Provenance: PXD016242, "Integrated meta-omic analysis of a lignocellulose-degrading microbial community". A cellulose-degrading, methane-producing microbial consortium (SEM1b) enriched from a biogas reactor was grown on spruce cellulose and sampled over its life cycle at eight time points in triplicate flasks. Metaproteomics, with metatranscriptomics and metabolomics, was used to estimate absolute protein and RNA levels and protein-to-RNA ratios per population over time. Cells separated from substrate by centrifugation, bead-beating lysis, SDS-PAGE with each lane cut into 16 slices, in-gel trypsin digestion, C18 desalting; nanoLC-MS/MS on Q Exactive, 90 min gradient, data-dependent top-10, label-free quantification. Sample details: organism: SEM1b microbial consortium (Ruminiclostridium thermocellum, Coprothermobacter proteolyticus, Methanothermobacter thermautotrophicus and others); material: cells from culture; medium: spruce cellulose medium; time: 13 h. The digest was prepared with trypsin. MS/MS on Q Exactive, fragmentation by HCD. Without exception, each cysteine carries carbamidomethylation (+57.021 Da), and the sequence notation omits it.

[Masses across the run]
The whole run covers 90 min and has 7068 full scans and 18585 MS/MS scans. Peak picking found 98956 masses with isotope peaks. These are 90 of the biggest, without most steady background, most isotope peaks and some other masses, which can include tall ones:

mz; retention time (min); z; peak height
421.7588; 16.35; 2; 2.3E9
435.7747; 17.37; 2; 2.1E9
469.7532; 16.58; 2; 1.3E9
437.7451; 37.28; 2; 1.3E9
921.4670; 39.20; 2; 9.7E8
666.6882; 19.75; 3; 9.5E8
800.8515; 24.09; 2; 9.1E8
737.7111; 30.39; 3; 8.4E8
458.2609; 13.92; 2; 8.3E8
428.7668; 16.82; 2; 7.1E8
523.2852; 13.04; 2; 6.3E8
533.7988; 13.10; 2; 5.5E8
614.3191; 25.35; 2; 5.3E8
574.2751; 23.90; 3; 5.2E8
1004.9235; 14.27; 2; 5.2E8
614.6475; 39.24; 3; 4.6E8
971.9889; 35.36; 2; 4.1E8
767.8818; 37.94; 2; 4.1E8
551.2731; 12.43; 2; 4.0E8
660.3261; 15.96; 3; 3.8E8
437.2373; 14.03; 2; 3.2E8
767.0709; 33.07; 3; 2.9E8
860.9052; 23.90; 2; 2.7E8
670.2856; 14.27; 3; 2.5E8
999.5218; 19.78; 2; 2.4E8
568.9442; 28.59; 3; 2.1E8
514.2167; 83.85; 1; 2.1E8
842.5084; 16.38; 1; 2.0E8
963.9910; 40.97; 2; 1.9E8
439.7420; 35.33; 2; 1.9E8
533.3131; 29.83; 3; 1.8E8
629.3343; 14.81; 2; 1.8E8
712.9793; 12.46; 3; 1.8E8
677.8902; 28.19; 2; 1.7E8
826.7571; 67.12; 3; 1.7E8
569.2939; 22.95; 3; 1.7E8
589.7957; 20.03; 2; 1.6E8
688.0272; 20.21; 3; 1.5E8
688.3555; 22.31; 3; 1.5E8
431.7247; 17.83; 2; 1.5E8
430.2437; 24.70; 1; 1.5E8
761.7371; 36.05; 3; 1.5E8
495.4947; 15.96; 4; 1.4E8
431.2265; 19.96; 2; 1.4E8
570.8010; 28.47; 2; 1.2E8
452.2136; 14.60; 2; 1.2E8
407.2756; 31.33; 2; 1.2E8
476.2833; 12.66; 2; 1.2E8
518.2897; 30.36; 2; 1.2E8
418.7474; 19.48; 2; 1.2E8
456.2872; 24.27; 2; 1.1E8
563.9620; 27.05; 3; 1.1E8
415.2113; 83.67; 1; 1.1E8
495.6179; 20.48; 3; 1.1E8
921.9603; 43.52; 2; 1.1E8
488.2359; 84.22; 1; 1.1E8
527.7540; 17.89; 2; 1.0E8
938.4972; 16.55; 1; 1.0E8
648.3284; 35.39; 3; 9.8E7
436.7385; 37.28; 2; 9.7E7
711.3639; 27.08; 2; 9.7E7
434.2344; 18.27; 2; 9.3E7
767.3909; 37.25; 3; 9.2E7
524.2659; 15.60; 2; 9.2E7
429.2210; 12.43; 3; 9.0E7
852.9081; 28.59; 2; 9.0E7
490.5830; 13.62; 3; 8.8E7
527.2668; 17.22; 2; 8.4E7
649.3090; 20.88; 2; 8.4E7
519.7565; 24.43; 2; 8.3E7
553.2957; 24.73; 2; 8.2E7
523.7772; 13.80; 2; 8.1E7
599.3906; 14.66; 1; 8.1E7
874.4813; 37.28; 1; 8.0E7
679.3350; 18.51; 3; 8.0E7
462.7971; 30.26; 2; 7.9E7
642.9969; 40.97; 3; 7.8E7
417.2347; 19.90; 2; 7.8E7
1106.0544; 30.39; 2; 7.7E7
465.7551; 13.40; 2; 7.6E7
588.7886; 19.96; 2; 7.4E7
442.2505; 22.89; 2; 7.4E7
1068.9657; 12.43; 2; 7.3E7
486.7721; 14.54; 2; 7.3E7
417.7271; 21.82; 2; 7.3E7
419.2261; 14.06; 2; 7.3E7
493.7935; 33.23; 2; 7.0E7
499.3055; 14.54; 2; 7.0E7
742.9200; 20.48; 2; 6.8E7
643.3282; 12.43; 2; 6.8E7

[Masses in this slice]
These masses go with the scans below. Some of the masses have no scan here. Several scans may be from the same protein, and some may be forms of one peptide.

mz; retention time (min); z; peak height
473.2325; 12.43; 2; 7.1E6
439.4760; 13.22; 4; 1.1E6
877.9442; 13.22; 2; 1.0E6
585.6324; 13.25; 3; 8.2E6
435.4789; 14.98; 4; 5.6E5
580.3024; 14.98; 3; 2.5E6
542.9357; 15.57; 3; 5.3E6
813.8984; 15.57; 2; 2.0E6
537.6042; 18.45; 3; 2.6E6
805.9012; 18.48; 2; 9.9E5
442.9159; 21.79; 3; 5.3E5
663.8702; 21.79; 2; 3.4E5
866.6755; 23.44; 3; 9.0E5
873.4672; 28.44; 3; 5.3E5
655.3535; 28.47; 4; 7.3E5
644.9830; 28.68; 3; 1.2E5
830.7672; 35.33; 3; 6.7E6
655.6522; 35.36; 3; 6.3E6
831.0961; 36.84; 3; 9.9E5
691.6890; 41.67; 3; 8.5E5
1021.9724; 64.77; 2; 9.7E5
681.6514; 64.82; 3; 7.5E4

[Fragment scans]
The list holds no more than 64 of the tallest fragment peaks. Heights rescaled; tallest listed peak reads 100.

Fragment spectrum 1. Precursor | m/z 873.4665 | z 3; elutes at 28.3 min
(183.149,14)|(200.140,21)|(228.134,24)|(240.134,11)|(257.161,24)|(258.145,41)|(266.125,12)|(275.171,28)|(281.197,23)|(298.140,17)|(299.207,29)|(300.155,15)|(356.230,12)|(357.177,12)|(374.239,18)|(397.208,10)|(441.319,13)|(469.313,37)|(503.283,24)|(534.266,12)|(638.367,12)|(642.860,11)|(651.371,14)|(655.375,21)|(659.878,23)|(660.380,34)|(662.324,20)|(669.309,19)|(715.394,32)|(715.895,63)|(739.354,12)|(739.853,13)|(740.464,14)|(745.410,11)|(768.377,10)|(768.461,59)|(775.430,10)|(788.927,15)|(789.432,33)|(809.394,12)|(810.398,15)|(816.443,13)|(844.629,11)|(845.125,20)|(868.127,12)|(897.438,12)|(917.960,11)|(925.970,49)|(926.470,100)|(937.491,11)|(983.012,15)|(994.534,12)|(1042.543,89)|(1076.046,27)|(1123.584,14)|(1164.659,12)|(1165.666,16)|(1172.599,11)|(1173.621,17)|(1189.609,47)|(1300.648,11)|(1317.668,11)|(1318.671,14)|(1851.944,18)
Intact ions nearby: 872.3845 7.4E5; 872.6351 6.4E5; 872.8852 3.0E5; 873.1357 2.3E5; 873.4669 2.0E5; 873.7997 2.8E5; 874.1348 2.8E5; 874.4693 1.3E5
ID: KAVGLGELPPTTHQFPEALEEVQK (high)
Source protein: H(2):CoB-CoM heterodisulfide,ferredoxin reductase subunit C (hdrC, O27906, Methanothermobacter thermautotrophicus)
Peak assignments: b2 200.140; internal VQ 228.134; y2-H2O 257.161; y2-NH3 258.145; internal HQ 266.125; y2 275.171; b3-H2O 281.197; internal PEA 298.140; b3 299.207; internal LGE 300.155; b4 356.230; internal EVQ 357.177; y3 374.239; internal GELP 397.208; a5 441.319; b5 469.313; y4 503.283; internal PPTTH 534.266; b13++ 651.371; b7 655.375; internal PPTTHQ 662.324; internal PEALEE 669.309; b14++ 715.394; a8 740.464; y6 745.410; b8 768.461; b15++ 788.927; y7 816.443; y16++ 925.970; y16++ isotope 926.470; b18++ 937.491; y9 1042.543; b12 1164.659; b12 isotope 1165.666; y10 1189.609; y11-NH3 1300.648; y11 1317.668; y11 isotope 1318.671

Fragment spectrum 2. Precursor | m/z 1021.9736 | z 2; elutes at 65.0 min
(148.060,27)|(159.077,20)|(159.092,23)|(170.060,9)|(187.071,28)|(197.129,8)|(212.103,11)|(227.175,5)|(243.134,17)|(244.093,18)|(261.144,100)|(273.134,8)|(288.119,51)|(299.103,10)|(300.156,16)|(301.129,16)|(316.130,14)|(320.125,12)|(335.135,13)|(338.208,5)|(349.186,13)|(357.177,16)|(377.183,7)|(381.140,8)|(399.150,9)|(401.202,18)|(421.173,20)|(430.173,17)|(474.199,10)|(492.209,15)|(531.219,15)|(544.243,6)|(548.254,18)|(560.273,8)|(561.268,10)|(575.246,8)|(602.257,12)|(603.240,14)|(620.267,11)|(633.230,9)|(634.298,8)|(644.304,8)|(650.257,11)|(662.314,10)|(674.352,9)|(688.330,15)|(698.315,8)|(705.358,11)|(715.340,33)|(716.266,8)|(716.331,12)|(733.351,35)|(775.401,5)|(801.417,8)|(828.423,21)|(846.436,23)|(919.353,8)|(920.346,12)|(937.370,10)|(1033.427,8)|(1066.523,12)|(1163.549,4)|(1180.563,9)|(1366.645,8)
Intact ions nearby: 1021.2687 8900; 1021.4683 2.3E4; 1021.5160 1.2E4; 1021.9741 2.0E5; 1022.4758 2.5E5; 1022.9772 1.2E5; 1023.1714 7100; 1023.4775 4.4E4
ID: ATGFDQLIGYNWETGELE (high)
Source protein: H(2):CoB-CoM heterodisulfide,ferredoxin reductase subunit C (hdrC, O27906, Methanothermobacter thermautotrophicus)
Peak assignments: y1 148.060; internal TG 159.077; Imm-W 159.092; internal GE 187.071; b3-H2O 212.103; internal LI 227.175; y2-H2O 243.134; internal DQ 244.093; y2 261.144; internal NW-CO 273.134; internal ETG 288.119; internal GEL 300.156; internal NW 301.129; internal WE 316.130; internal GFD 320.125; internal GYN 335.135; a4 349.186; internal DQL 357.177; b4 377.183; internal TGEL 401.202; internal TGFD 421.173; internal NWE 430.173; b5-H2O 474.199; b5 492.209; internal NWET 531.219; y5 548.254; b6-H2O 602.257; b6-NH3 603.240; b6 620.267; a7 705.358; b7-H2O 715.340; b7-NH3 716.331; b7 733.351; b8-H2O 828.423; b8 846.436; b10 1066.523; b11 1180.563; b12 1366.645

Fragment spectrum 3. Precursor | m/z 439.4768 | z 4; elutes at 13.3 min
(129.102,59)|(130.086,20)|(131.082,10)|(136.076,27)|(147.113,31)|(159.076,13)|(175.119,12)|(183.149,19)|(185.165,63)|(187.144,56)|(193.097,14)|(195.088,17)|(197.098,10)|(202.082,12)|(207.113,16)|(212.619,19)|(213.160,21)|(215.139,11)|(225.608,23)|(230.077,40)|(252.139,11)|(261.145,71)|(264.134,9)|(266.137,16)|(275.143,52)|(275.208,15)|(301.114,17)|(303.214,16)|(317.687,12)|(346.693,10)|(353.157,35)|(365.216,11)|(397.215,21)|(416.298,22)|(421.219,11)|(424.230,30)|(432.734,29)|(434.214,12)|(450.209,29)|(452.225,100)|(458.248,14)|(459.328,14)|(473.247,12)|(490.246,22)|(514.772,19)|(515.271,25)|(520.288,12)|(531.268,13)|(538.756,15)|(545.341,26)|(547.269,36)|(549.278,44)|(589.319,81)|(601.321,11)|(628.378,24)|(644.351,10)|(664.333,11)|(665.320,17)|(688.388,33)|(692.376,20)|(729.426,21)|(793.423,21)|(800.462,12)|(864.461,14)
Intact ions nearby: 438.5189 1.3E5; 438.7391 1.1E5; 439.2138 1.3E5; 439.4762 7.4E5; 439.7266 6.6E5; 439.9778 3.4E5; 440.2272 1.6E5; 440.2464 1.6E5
ID: TGHGVPINDATM[Oxidation]ELRK (high)
Source protein: H(2):CoB-CoM heterodisulfide,ferredoxin reductase subunit C (hdrC, O27906, Methanothermobacter thermautotrophicus)
Peak assignments: y1-H2O 129.102; y1-NH3 130.086; a2 131.082; y1 147.113; b2 159.076; b6-H2O++ 266.137; b6++ 275.143; internal NDA 301.114; y2 303.214; y5++ 346.693; b4 353.157; y6-CH4SO++ 365.216; y6++ 397.215; y3 416.298; a5 424.230; y7++ 432.734; b5-H2O 434.214; b5 452.225; y8-CH4SO++ 458.248; y8++ 490.246; y9-CH4SO++ 515.271; b6-H2O 531.268; y9-NH3++ 538.756; y4 545.341; y9++ 547.269; b6 549.278; y5-CH4SO 628.378; b7-H2O 644.351; y5 692.376; y6-CH4SO 729.426; y6 793.423; y7-CH4SO 800.462; y7 864.461

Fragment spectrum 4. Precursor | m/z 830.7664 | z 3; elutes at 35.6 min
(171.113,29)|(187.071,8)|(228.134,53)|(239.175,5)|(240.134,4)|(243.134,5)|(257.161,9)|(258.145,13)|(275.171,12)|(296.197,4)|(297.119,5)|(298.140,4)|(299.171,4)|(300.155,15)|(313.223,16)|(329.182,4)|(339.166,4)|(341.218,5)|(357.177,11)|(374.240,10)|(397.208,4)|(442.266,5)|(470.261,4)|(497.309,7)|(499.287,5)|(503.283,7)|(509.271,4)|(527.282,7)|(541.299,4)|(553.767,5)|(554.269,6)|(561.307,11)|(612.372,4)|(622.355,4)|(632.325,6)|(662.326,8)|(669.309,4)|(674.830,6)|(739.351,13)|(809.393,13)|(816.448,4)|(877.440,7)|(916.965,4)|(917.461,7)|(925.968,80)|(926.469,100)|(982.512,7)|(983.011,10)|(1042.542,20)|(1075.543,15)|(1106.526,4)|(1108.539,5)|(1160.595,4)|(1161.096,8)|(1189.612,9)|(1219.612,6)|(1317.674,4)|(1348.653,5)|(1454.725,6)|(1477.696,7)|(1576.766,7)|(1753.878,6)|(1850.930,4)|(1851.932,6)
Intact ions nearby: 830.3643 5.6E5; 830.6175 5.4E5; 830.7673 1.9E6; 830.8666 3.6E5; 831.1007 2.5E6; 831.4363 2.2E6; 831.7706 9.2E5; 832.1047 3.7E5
Against scan 1, this peptide measures about 128.10 Da lighter. Shared peaks include scan 1's y2, y3, y4, y7, y9, y10, y11 and y16++. Shifted by that mass: scan 1's b3 to 171.113 (b2 here), b4 to 228.134 (b3 here), b5 to 341.218 (b4 here), b7 to 527.282 (b6 here).
ID: AVGLGELPPTTHQFPEALEEVQK (high)
Source protein: H(2):CoB-CoM heterodisulfide,ferredoxin reductase subunit C (hdrC, O27906, Methanothermobacter thermautotrophicus)
Peak assignments: b2 171.113; internal GE 187.071; b3 228.134; internal EL 243.134; y2-H2O 257.161; y2-NH3 258.145; y2 275.171; internal PEA 298.140; internal LGE 300.155; a4 313.223; internal EVQ-H2O 339.166; b4 341.218; internal EVQ 357.177; y3 374.240; internal GELP 397.208; a6 499.287; y4 503.283; b6-H2O 509.271; b6 527.282; b7-H2O 622.355; y5 632.325; internal PPTTHQ 662.326; internal PEALEE 669.309; y7 816.448; y15++ 877.440; y16-H2O++ 916.965; y16-NH3++ 917.461; y16++ 925.968; y16++ isotope 926.469; y17++ 982.512; y17++ isotope 983.011; y9 1042.542; y19++ 1075.543; y21++ 1160.595; y21++ isotope 1161.096; y10 1189.612; y11 1317.674; y12 1454.725; y15 1753.878; y16 1850.930; y16 isotope 1851.932

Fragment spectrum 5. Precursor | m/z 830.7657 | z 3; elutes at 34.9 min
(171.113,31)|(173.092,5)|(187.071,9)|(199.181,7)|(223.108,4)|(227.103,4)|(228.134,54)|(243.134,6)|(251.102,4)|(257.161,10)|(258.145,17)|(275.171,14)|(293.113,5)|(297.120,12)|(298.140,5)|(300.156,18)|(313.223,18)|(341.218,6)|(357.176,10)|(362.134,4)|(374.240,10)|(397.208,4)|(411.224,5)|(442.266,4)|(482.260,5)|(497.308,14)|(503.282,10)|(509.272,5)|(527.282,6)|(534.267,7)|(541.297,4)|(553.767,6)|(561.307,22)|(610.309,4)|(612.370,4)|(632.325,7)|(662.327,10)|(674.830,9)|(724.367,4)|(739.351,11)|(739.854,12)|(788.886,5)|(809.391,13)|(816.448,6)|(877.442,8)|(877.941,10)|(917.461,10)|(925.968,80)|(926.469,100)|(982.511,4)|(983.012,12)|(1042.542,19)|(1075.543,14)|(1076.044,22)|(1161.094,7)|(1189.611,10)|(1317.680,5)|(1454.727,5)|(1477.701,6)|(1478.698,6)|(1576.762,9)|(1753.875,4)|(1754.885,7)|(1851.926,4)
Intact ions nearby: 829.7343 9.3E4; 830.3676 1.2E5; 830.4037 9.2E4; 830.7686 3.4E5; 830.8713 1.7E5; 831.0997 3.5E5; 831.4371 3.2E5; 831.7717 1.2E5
The same precursor as scan 4. Recurring here: scan 4's y10, y11, y12, y15, y15++, y16++, y17++ and y19++.
ID: AVGLGELPPTTHQFPEALEEVQK (high)
Source protein: H(2):CoB-CoM heterodisulfide,ferredoxin reductase subunit C (hdrC, O27906, Methanothermobacter thermautotrophicus)
Peak assignments: b2 171.113; internal GE 187.071; internal PE 227.103; b3 228.134; internal EL 243.134; y2-H2O 257.161; y2-NH3 258.145; y2 275.171; internal PEA 298.140; internal LGE 300.156; a4 313.223; b4 341.218; internal EVQ 357.176; y3 374.240; internal GELP 397.208; internal PEAL 411.224; y4 503.282; b6-H2O 509.272; b6 527.282; internal PPTTH 534.267; y5 632.325; internal PPTTHQ 662.327; y7 816.448; y15++ 877.442; y15++ isotope 877.941; y16-NH3++ 917.461; y16++ 925.968; y16++ isotope 926.469; y17++ 982.511; y9 1042.542; y19++ 1075.543; y19++ isotope 1076.044; y10 1189.611; y11 1317.680; y12 1454.727; y15 1753.875; y15 isotope 1754.885

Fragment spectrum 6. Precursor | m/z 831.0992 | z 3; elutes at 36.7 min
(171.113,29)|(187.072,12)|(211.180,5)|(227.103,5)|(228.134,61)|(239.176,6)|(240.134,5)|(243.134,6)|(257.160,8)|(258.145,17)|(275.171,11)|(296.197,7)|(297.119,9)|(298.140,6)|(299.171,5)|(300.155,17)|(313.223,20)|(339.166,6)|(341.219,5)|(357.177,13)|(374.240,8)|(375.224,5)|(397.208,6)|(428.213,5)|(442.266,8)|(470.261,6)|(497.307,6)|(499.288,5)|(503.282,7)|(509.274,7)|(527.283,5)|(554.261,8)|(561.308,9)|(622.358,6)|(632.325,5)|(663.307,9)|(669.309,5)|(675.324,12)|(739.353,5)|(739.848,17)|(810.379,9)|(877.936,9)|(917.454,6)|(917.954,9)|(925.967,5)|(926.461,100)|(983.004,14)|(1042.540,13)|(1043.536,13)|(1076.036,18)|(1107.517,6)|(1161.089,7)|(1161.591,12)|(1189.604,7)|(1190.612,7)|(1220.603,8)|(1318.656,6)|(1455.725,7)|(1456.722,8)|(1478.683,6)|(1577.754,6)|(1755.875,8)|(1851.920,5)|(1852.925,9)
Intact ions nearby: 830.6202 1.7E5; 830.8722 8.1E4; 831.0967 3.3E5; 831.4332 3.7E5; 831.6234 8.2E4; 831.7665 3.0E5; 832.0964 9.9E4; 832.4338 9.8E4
Compared with scan 4, the neutral mass is about 1.00 Da heavier. The peaks in common include that scan's b4, b6, y2, y3, y4, y5, y9 and y10. Shifted by that mass, divided by the ion's charge: that scan's y11 to 1318.656, y12 to 1455.725, y15++ to 877.936, y16 to 1851.920, y16++ to 926.461.
ID: AVGLGELPPTTHQ[Deamidated]FPEALEEVQK (high)
Source protein: H(2):CoB-CoM heterodisulfide,ferredoxin reductase subunit C (hdrC, O27906, Methanothermobacter thermautotrophicus)
Peak assignments: b2 171.113; internal GE 187.072; internal PE 227.103; b3 228.134; internal EL 243.134; y2-H2O 257.160; y2-NH3 258.145; y2 275.171; internal PEA 298.140; internal LGE 300.155; a4 313.223; internal EVQ-H2O 339.166; b4 341.219; internal EVQ 357.177; y3 374.240; internal GELP 397.208; a6 499.288; y4 503.282; b6-H2O 509.274; b6 527.283; b7-H2O 622.358; y5 632.325; internal PPTTHQ[Deamidated] 663.307; internal PEALEE 669.309; y15++ 877.936; y16-H2O++ 917.454; y16-NH3++ 917.954; y16++ 926.461; y17++ 983.004; y9 1042.540; y9 isotope 1043.536; y19++ 1076.036; y21++ 1161.089; y21++ isotope 1161.591; y10 1189.604; y10 isotope 1190.612; y11 1318.656; y12 1455.725; y12 isotope 1456.722; y16 1851.920; y16 isotope 1852.925

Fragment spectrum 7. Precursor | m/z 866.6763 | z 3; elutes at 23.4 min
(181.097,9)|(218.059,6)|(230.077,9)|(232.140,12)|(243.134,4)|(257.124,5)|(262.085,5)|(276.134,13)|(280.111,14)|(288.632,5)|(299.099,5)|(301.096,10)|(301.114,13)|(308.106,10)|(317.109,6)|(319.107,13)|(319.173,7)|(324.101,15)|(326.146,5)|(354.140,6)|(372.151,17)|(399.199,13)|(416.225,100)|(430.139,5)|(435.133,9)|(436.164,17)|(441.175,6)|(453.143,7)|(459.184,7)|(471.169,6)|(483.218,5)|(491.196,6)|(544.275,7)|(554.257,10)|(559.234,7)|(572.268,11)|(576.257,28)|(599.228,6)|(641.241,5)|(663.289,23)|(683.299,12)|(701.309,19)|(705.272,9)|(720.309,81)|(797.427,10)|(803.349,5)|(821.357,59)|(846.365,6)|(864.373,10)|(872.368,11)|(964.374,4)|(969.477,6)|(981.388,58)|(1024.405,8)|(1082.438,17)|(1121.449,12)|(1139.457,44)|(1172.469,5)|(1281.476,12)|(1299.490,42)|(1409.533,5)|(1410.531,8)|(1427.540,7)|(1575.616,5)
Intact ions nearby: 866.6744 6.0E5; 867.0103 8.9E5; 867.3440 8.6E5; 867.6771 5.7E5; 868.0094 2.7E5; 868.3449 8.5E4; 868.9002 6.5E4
ID: AAGGDSLEYCFQCGTCTGSCPSGR (high)
Source protein: H(2):CoB-CoM heterodisulfide,ferredoxin reductase subunit C (hdrC, O27906, Methanothermobacter thermautotrophicus)
Peak assignments: internal CG 218.059; internal GGD 230.077; y2 232.140; internal LE 243.134; b4 257.124; internal TC 262.085; internal FQ 276.134; internal CF-CO 280.111; y5++ 288.632; internal CGT-H2O 301.096; internal AGGD 301.114; internal CF 308.106; internal GGDS 317.109; internal CGT 319.107; y3 319.173; internal YC 324.101; b5-H2O 354.140; b5 372.151; y4-NH3 399.199; y4 416.225; internal EYC-H2O 435.133; internal CFQ 436.164; b6-H2O 441.175; internal EYC 453.143; b6 459.184; internal YCF 471.169; y9++ 491.196; a7 544.275; b7-H2O 554.257; y5-NH3 559.234; b7 572.268; y5 576.257; internal YCFQ 599.228; y12-H2O++ 641.241; y6 663.289; b8-H2O 683.299; b8 701.309; y13-H2O++ 705.272; y7 720.309; y8-H2O 803.349; y8 821.357; b9-H2O 846.365; b9 864.373; y9 981.388; b10 1024.405; y10 1082.438; y11-H2O 1121.449; y11 1139.457; y12-H2O 1281.476; y12 1299.490; y13-H2O 1409.533; y13-NH3 1410.531; y13 1427.540

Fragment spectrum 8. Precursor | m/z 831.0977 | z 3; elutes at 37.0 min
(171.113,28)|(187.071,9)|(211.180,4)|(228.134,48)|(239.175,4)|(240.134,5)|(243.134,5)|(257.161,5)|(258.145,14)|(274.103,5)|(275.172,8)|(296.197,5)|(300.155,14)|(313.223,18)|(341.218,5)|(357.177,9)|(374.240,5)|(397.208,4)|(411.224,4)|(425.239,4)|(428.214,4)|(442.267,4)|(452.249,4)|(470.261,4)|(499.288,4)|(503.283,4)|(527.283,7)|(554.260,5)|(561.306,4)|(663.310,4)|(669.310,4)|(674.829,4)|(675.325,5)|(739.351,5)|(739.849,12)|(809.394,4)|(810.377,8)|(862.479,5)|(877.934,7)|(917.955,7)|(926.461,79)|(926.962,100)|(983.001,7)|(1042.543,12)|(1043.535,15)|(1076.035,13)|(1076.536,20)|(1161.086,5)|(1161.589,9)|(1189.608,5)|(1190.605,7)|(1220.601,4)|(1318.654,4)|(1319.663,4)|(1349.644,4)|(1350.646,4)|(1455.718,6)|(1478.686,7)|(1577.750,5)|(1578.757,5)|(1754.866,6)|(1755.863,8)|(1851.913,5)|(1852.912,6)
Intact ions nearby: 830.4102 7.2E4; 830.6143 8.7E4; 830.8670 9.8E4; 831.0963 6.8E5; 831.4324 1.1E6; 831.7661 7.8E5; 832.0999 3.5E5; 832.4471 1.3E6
The same precursor as scan 6 and at about the same time. The peaks in common include scan 6's y11, y12, y15++, y16, y16++, y17++, y19++ and y21++.
ID: AVGLGELPPTTHQ[Deamidated]FPEALEEVQK (fairly high)
Source protein: H(2):CoB-CoM heterodisulfide,ferredoxin reductase subunit C (hdrC, O27906, Methanothermobacter thermautotrophicus)
Peak assignments: b2 171.113; internal GE 187.071; b3 228.134; internal EL 243.134; y2-H2O 257.161; y2-NH3 258.145; y2 275.172; internal LGE 300.155; a4 313.223; b4 341.218; internal EVQ 357.177; y3 374.240; internal GELP 397.208; internal PEAL 411.224; a6 499.288; y4 503.283; b6 527.283; internal PPTTHQ[Deamidated] 663.310; internal PEALEE 669.310; y15++ 877.934; y16-NH3++ 917.955; y16++ 926.461; y16++ isotope 926.962; y17++ 983.001; y9 1042.543; y19++ 1076.035; y19++ isotope 1076.536; y21++ 1161.086; y21++ isotope 1161.589; y10 1189.608; y10 isotope 1190.605; y11 1318.654; y11 isotope 1319.663; y12 1455.718; y15 1754.866; y15 isotope 1755.863; y16 1851.913; y16 isotope 1852.912

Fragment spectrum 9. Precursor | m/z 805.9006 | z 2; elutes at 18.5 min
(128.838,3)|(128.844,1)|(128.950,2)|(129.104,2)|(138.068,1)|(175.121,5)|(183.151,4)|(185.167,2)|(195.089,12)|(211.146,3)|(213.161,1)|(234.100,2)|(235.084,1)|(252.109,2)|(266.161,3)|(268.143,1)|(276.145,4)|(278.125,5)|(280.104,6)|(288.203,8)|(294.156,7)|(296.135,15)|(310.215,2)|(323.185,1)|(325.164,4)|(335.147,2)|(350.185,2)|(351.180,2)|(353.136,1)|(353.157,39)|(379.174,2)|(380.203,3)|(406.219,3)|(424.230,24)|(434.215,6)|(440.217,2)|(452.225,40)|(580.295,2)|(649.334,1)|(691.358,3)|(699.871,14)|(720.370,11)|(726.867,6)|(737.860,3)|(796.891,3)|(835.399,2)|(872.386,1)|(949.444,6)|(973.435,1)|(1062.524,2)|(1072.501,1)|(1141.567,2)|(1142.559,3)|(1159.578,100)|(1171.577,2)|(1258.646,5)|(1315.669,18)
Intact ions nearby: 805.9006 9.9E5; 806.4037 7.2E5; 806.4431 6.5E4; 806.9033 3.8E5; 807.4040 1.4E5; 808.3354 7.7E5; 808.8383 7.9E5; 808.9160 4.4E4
Against scan 3, this peptide measures about 144.09 Da lighter. The peaks in common include scan 3's b4 and b5. Moved by the same mass: scan 3's y6 to 649.334 (y5 here), y7 to 720.370 (y6 here).
ID: TGHGVPINDATMELR (high)
Source protein: H(2):CoB-CoM heterodisulfide,ferredoxin reductase subunit C (hdrC, O27906, Methanothermobacter thermautotrophicus)
Peak assignments: y1 175.121; internal PI-CO 183.151; internal GH 195.089; internal PI 211.146; internal GHG 252.109; a3 268.143; b3-H2O 278.125; y2 288.203; internal HGV 294.156; b3 296.135; internal VPI 310.215; a4 325.164; b4-H2O 335.147; internal GHGV 351.180; b4 353.157; a5 424.230; b5-H2O 434.215; internal PIND 440.217; b5 452.225; y10++ 580.295; y5 649.334; y6 720.370; y13++ 726.867; p-H2O++ 796.891; y7 835.399; y8 949.444; y9 1062.524; y10-H2O 1141.567; y10-NH3 1142.559; y10 1159.578; y11 1258.646; y12 1315.669

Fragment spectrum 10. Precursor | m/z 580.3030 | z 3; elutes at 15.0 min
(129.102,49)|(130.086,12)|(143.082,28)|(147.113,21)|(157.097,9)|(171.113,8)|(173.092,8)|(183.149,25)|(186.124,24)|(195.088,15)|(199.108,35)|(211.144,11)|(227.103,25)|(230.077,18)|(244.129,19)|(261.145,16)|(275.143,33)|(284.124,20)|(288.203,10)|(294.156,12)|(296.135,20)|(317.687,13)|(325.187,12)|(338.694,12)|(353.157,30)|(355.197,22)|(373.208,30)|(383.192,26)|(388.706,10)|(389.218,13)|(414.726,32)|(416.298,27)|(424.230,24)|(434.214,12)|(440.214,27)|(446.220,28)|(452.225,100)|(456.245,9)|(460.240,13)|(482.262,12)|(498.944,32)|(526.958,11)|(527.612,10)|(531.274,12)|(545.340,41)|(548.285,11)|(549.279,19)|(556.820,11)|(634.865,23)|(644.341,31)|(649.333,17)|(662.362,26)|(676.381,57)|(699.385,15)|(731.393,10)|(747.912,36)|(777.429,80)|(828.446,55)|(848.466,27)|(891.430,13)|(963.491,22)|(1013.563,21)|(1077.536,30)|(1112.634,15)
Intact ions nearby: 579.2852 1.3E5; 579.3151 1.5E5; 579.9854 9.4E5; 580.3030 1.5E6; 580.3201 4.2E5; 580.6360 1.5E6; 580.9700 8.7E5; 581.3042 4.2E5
Against scan 3, the neutral mass is about 15.99 Da lighter. The peaks in common include scan 3's b4, b5, b6, b6++, y1, y3 and y4. Moved by the same mass, divided by the ion's charge: that scan's y5 to 676.381, y5++ to 338.694, y6 to 777.429, y6++ to 389.218, y7 to 848.466.
ID: TGHGVPINDATMELRK (high)
Source protein: H(2):CoB-CoM heterodisulfide,ferredoxin reductase subunit C (hdrC, O27906, Methanothermobacter thermautotrophicus)
Peak assignments: y1-H2O 129.102; y1-NH3 130.086; y1 147.113; internal GV 157.097; internal AT 173.092; internal PI-CO 183.149; internal GH 195.088; internal PI 211.144; internal ND 230.077; b6++ 275.143; internal HGV 294.156; b3 296.135; internal PIN 325.187; y5++ 338.694; b4 353.157; b8++ 388.706; y6++ 389.218; y3 416.298; a5 424.230; b5-H2O 434.214; internal PIND 440.214; b9++ 446.220; b5 452.225; y14+++ 527.612; y4 545.340; b6 549.279; y11++ 644.341; b7 662.362; y5 676.381; y6 777.429; y7 848.466; b9 891.430; y8 963.491; y9 1077.536

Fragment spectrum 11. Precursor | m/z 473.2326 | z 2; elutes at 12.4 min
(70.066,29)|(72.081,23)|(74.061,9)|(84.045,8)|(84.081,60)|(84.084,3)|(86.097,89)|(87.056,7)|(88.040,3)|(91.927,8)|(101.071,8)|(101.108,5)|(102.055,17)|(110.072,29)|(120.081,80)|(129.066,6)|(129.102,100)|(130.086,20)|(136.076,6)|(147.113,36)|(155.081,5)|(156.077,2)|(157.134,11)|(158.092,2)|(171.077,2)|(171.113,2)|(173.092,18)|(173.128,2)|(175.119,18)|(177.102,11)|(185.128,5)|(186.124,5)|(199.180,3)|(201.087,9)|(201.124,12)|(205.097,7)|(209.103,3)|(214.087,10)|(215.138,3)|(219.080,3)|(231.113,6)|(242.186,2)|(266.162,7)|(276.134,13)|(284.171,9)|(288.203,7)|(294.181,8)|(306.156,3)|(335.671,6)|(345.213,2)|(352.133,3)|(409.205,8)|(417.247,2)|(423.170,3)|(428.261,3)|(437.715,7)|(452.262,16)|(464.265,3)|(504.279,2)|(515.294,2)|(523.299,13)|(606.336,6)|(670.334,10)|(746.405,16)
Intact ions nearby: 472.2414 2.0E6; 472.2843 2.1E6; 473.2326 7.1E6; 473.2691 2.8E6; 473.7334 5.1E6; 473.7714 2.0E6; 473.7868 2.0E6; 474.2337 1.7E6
ID: AGFM[Oxidation]APAHK (fairly high)
Source protein: H(2):CoB-CoM heterodisulfide,ferredoxin reductase subunit C (hdrC, O27906, Methanothermobacter thermautotrophicus)
Peak assignments: Imm-P 70.066; Imm-K-NH3 84.081; a2 101.071; Imm-K 101.108; Imm-H 110.072; Imm-F 120.081; b2 129.066; y1-H2O 129.102; y1-NH3 130.086; y1 147.113; y2-H2O 266.162; b3 276.134; y2 284.171; internal PAH 306.156; y6++ 335.671; internal GFM[Oxidation] 352.133; y7++ 409.205; b4 423.170; y8++ 437.715; y4 452.262; y5 523.299; y6-CH4SO 606.336; y6 670.334

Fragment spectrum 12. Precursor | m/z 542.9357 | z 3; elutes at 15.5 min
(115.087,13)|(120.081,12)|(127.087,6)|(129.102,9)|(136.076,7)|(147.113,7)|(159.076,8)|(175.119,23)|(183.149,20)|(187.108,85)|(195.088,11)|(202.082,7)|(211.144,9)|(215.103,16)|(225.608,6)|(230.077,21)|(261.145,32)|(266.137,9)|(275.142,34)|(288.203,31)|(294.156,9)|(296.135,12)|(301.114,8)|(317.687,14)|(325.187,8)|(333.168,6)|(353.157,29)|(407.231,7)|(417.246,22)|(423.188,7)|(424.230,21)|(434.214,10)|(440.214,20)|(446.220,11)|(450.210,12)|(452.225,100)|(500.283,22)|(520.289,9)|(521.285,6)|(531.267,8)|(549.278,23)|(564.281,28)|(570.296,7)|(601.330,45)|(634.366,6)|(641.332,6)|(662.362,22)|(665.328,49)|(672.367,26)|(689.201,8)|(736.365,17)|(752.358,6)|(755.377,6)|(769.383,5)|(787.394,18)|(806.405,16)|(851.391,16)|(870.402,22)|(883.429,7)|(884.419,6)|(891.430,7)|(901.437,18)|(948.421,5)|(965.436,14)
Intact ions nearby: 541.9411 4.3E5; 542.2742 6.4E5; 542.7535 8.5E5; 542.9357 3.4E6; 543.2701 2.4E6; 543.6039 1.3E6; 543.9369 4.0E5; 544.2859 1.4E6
Against scan 9, the neutral mass is about 16.00 Da heavier. Recurring here: scan 9's b3, b4, b5, y1 and y2. Shifted by that mass: that scan's y5 to 665.328, y6 to 736.365, y7 to 851.391, y8 to 965.436.
ID: TGHGVPINDATM[Oxidation]ELR (high)
Source protein: H(2):CoB-CoM heterodisulfide,ferredoxin reductase subunit C (hdrC, O27906, Methanothermobacter thermautotrophicus)
Peak assignments: b2 159.076; y1 175.119; internal PI-CO 183.149; internal GH 195.088; internal ND-CO 202.082; internal PI 211.144; internal ND 230.077; b6-H2O++ 266.137; b6++ 275.142; y2 288.203; internal HGV 294.156; b3 296.135; internal NDA 301.114; internal PIN 325.187; y5++ 333.168; b4 353.157; y3 417.246; a5 424.230; b5-H2O 434.214; internal PIND 440.214; b9++ 446.220; b5 452.225; y4-CH4SO 500.283; a6 521.285; b6-H2O 531.267; b6 549.278; y4 564.281; y5-CH4SO 601.330; a7 634.366; b7 662.362; y5 665.328; y6-CH4SO 672.367; y6 736.365; y7-CH4SO 787.394; y7 851.391; b9 891.430; y8-CH4SO 901.437; y8 965.436

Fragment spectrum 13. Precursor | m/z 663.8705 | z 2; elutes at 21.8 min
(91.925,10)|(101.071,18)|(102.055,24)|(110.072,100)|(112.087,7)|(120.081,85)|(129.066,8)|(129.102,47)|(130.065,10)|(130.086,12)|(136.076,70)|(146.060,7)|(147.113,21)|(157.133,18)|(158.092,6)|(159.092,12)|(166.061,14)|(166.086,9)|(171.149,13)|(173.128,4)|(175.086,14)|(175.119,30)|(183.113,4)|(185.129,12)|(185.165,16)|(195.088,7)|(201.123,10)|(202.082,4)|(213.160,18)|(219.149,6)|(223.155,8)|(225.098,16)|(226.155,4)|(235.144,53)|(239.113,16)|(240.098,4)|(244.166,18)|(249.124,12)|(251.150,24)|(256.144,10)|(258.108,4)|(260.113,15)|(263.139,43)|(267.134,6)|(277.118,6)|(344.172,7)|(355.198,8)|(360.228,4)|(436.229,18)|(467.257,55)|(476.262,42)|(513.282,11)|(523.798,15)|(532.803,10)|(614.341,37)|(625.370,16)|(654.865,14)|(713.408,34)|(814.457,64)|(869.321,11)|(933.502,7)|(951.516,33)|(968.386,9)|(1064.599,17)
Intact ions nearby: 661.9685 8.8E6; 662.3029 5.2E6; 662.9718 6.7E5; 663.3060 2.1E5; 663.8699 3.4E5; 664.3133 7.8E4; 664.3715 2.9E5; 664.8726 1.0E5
ID: YVIHTVGPVWR (high)
Source protein: Macro domain-containing protein (Cst_c04650, L7VL75, Thermoclostridium stercorarium)
Peak assignments: Imm-H 110.072; Imm-R-NH3 112.087; Imm-Y 136.076; y1-NH3 158.092; Imm-W 159.092; internal TV-CO 173.128; y1 175.119; internal TV-H2O 183.113; internal VI-CO 185.165; internal TV 201.123; internal VI 213.160; internal IH-CO 223.155; a2 235.144; internal HT 239.113; internal IH 251.150; b2 263.139; y2-NH3 344.172; internal TVGP 355.198; y8-H2O++ 467.257; y8++ 476.262; b4 513.282; y9-H2O++ 523.798; y9++ 532.803; p-H2O++ 654.865; y7 814.457; y8-H2O 933.502; y8 951.516; y9 1064.599

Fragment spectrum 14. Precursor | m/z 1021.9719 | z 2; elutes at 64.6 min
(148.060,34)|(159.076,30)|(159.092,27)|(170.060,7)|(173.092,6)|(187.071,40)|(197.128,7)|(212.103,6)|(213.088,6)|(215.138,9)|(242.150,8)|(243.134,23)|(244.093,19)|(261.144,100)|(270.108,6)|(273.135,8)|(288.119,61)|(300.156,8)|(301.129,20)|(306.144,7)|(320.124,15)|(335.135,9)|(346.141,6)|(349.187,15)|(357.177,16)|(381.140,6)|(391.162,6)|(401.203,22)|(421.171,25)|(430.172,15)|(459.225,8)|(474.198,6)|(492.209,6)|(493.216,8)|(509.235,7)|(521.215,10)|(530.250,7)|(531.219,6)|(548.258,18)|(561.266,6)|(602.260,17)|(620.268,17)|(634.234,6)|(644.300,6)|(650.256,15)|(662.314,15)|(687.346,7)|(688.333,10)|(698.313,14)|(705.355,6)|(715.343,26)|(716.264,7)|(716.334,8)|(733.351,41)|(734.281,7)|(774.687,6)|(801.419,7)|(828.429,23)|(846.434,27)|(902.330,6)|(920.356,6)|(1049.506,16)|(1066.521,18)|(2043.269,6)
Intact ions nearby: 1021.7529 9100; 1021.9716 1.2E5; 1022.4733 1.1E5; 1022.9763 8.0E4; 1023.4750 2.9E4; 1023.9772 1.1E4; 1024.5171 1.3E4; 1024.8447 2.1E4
The same precursor as scan 2 and at about the same time. Recurring here: that scan's b5, b6, b7, b8, b10, y1, y2 and y5.
ID: ATGFDQLIGYNWETGELE (high)
Source protein: H(2):CoB-CoM heterodisulfide,ferredoxin reductase subunit C (hdrC, O27906, Methanothermobacter thermautotrophicus)
Peak assignments: y1 148.060; internal TG 159.076; Imm-W 159.092; b2 173.092; internal GE 187.071; b3-H2O 212.103; internal QL 242.150; y2-H2O 243.134; internal DQ 244.093; y2 261.144; internal ETG-H2O 270.108; internal NW-CO 273.135; internal ETG 288.119; internal GEL 300.156; internal NW 301.129; internal TGF 306.144; internal GFD 320.124; internal GYN 335.135; internal DQL 357.177; internal FDQ 391.162; internal TGEL 401.203; internal TGFD 421.171; internal NWE 430.172; b5-H2O 474.198; b5 492.209; internal GYNW 521.215; y5-H2O 530.250; internal NWET 531.219; y5 548.258; b6-H2O 602.260; b6 620.268; a7 705.355; b7-H2O 715.343; b7 733.351; b8-H2O 828.429; b8 846.434; b10 1066.521

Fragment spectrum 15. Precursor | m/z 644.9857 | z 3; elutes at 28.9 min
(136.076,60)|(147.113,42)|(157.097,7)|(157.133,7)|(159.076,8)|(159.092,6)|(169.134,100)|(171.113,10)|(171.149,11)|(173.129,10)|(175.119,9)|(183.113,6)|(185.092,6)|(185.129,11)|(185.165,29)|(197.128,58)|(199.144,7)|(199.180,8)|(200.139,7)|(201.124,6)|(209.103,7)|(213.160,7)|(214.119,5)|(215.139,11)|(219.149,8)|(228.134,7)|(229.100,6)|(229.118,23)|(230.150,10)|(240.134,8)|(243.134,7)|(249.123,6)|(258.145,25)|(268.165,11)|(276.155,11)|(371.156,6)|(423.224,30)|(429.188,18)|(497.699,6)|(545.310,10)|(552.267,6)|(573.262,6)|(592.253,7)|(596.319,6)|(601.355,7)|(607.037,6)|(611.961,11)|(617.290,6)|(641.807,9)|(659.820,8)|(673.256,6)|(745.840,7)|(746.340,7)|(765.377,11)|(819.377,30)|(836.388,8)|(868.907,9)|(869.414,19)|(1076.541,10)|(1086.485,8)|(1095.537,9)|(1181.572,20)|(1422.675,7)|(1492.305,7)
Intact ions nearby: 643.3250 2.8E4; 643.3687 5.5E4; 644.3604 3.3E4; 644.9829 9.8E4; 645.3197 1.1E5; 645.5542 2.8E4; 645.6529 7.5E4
ID: VPVFN[Deamidated]GHSESINVEFEK (fairly high)
Source protein: Aspartate-semialdehyde dehydrogenase (asd, A3DE16, Acetivibrio thermocellus)
Peak assignments: y1 147.113; a2 169.134; internal SI-CO 173.129; internal SI-H2O 183.113; b2 197.128; internal IN-CO 200.139; internal SI 201.124; internal NV 214.119; internal IN 228.134; internal VE 229.118; y2-H2O 258.145; y2 276.155; y3 423.224; y4 552.267; y16+++ 611.961; b12++ 641.807; y11++ 659.820; y13++ 745.840; y13++ isotope 746.340; y6 765.377; y14++ 819.377; y15++ 868.907; y10 1181.572

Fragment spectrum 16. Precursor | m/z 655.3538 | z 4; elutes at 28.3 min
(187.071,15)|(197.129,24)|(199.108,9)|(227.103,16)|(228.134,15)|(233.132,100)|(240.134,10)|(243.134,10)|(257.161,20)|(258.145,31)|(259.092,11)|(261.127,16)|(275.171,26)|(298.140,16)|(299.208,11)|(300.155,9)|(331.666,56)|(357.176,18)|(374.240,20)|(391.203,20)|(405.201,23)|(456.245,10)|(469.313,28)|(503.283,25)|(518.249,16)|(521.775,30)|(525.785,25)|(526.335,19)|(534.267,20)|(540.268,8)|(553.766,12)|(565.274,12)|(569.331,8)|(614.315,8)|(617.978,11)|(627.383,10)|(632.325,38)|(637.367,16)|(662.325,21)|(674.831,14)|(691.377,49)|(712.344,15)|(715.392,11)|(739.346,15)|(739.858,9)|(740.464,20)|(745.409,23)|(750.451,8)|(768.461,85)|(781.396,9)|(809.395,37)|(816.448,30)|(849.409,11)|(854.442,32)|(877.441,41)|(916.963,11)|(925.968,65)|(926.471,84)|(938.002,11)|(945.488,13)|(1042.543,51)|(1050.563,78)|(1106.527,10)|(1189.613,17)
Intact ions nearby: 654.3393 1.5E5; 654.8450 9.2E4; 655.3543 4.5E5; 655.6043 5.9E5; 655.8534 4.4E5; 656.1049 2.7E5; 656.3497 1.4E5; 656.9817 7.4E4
Same neutral mass as scan 1, in a different charge state and at about the same time. The peaks in common include that scan's y2, y3, y4, y6, y7, y9, y10 and y16++.
ID: KAVGLGELPPTTHQFPEALEEVQK (high)
Source protein: H(2):CoB-CoM heterodisulfide,ferredoxin reductase subunit C (hdrC, O27906, Methanothermobacter thermautotrophicus)
Peak assignments: internal AVG 228.134; y2-H2O 257.161; y2-NH3 258.145; y2 275.171; internal PEA 298.140; b3 299.208; internal LGE 300.155; internal EVQ 357.176; y3 374.240; b5 469.313; y4 503.283; y9++ 521.775; b6 526.335; internal PPTTH 534.267; internal PEALE 540.268; internal PTTHQ 565.274; y5-H2O 614.315; y5 632.325; b7-H2O 637.367; internal PPTTHQ 662.325; internal PTTHQF 712.344; b14++ 715.392; a8 740.464; y6 745.409; b8-H2O 750.451; b8 768.461; y7 816.448; y15++ 877.441; y16-H2O++ 916.963; y16++ 925.968; y16++ isotope 926.471; y8 945.488; y9 1042.543; y10 1189.613

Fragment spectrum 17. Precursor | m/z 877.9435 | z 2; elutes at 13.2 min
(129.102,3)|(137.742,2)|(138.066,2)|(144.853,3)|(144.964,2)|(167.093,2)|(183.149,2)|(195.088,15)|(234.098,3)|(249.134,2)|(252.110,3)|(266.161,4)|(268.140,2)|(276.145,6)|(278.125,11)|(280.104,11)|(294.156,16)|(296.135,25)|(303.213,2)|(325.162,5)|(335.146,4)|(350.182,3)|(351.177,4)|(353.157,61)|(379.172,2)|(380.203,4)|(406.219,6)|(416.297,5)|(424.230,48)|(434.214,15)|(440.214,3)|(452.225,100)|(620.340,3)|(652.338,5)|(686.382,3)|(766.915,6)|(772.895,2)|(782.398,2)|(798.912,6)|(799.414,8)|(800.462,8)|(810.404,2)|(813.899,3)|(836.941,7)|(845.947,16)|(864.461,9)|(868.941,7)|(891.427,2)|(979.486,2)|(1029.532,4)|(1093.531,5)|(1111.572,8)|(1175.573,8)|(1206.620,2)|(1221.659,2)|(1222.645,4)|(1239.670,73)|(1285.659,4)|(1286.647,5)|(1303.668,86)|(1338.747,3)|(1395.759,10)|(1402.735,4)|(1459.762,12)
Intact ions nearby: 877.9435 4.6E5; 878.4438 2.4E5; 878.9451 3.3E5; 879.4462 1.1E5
The same neutral mass as scan 3, at another charge and at about the same time. The peaks in common include scan 3's b4, b5, y2, y3 and y7.
ID: TGHGVPINDATM[Oxidation]ELRK (high)
Source protein: H(2):CoB-CoM heterodisulfide,ferredoxin reductase subunit C (hdrC, O27906, Methanothermobacter thermautotrophicus)
Peak assignments: y1-H2O 129.102; internal GH-CO 167.093; internal GH 195.088; internal GHG 252.110; a3 268.140; b3-H2O 278.125; internal HGV 294.156; b3 296.135; y2 303.213; a4 325.162; b4-H2O 335.146; internal GHGV 351.177; b4 353.157; y3 416.297; a5 424.230; b5-H2O 434.214; internal PIND 440.214; b5 452.225; y11-CH4SO++ 620.340; y11++ 652.338; y14-CH4SO++ 766.915; y14++ 798.912; y14++ isotope 799.414; y7-CH4SO 800.462; p-CH4SO++ 845.947; y7 864.461; p-H2O++ 868.941; b9 891.427; y8 979.486; y9-CH4SO 1029.532; y9 1093.531; y10 1206.620; y11-CH4SO 1239.670; y11-H2O 1285.659; y11-NH3 1286.647; y11 1303.668; y13-CH4SO 1395.759; y12 1402.735; y13 1459.762

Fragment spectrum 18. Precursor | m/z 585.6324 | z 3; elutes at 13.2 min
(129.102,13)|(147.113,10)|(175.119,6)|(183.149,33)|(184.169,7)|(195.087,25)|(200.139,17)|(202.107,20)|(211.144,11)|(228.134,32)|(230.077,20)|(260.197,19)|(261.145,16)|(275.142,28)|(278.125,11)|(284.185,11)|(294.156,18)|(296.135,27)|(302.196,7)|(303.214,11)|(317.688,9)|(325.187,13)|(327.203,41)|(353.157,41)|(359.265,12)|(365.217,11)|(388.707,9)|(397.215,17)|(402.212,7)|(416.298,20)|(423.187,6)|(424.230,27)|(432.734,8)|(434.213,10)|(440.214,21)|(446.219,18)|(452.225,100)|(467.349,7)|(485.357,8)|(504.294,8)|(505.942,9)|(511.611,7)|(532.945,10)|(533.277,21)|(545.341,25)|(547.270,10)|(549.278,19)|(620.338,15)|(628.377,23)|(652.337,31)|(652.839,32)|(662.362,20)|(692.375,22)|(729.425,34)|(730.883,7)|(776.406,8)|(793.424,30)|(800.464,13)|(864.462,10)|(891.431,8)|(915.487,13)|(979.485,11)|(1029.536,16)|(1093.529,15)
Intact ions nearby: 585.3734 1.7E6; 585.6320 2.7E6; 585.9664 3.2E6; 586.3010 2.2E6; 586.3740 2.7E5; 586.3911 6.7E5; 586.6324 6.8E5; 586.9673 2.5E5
Same neutral mass as scan 3, in a different charge state and at about the same time. The peaks in common include scan 3's y3, y4, y5, y6, y6++, y7, y7++ and y9++.
ID: TGHGVPINDATM[Oxidation]ELRK (high)
Source protein: H(2):CoB-CoM heterodisulfide,ferredoxin reductase subunit C (hdrC, O27906, Methanothermobacter thermautotrophicus)
Peak assignments: y1-H2O 129.102; y1 147.113; internal PI-CO 183.149; internal GH 195.087; y3-NH3++ 200.139; internal PI 211.144; internal IN 228.134; internal ND 230.077; b6++ 275.142; b3-H2O 278.125; internal HGV 294.156; b3 296.135; y2 303.214; internal PIN 325.187; b4 353.157; y6-CH4SO++ 365.217; b8++ 388.707; y6++ 397.215; y3 416.298; a5 424.230; y7++ 432.734; b5-H2O 434.213; internal PIND 440.214; b9++ 446.219; b5 452.225; y14+++ 532.945; y4 545.341; y9++ 547.270; b6 549.278; y11-CH4SO++ 620.338; y5-CH4SO 628.377; y11++ 652.337; y11++ isotope 652.839; b7 662.362; y5 692.375; y6-CH4SO 729.425; b8 776.406; y6 793.424; y7-CH4SO 800.464; y7 864.462; b9 891.431; y8-CH4SO 915.487; y8 979.485; y9-CH4SO 1029.536; y9 1093.529

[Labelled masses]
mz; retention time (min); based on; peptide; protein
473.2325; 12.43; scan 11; AGFM[Oxidation]APAHK; hdrC
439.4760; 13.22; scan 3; TGHGVPINDATM[Oxidation]ELRK; hdrC
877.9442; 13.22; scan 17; TGHGVPINDATM[Oxidation]ELRK; hdrC
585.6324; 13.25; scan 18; TGHGVPINDATM[Oxidation]ELRK; hdrC
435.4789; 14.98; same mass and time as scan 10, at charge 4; TGHGVPINDATMELRK; hdrC
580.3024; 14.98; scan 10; TGHGVPINDATMELRK; hdrC
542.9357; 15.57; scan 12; TGHGVPINDATM[Oxidation]ELR; hdrC
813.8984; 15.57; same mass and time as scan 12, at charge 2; TGHGVPINDATM[Oxidation]ELR; hdrC
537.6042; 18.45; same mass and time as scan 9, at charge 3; TGHGVPINDATMELR; hdrC
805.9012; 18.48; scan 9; TGHGVPINDATMELR; hdrC
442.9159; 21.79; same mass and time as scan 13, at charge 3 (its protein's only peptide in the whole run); YVIHTVGPVWR; Macro domain-containing protein (L7VL75) (rests on one peptide)
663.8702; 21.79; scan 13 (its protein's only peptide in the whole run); YVIHTVGPVWR; Macro domain-containing protein (L7VL75) (rests on one peptide)
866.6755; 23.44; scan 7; AAGGDSLEYCFQCGTCTGSCPSGR; hdrC
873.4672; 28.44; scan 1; KAVGLGELPPTTHQFPEALEEVQK; hdrC
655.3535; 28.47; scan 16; KAVGLGELPPTTHQFPEALEEVQK; hdrC
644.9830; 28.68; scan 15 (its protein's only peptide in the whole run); VPVFN[Deamidated]GHSESINVEFEK; asd (rests on one peptide)
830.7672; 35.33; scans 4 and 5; AVGLGELPPTTHQFPEALEEVQK; hdrC
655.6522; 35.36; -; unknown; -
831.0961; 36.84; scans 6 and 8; AVGLGELPPTTHQ[Deamidated]FPEALEEVQK; hdrC
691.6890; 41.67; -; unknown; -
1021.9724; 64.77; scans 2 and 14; ATGFDQLIGYNWETGELE; hdrC
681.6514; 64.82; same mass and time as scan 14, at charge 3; ATGFDQLIGYNWETGELE; hdrC

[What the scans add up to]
- Scans 1, 2, 3, 4, 5, 6, 7, 8, 9, 10, 11, 12, 14, 16, 17 and 18: 7 peptides of H(2):CoB-CoM heterodisulfide,ferredoxin reductase subunit C (hdrC, O27906, Methanothermobacter thermautotrophicus). These scans cover residues 26-49, 109-117, 126-164 and 168-185 of its 185 residues.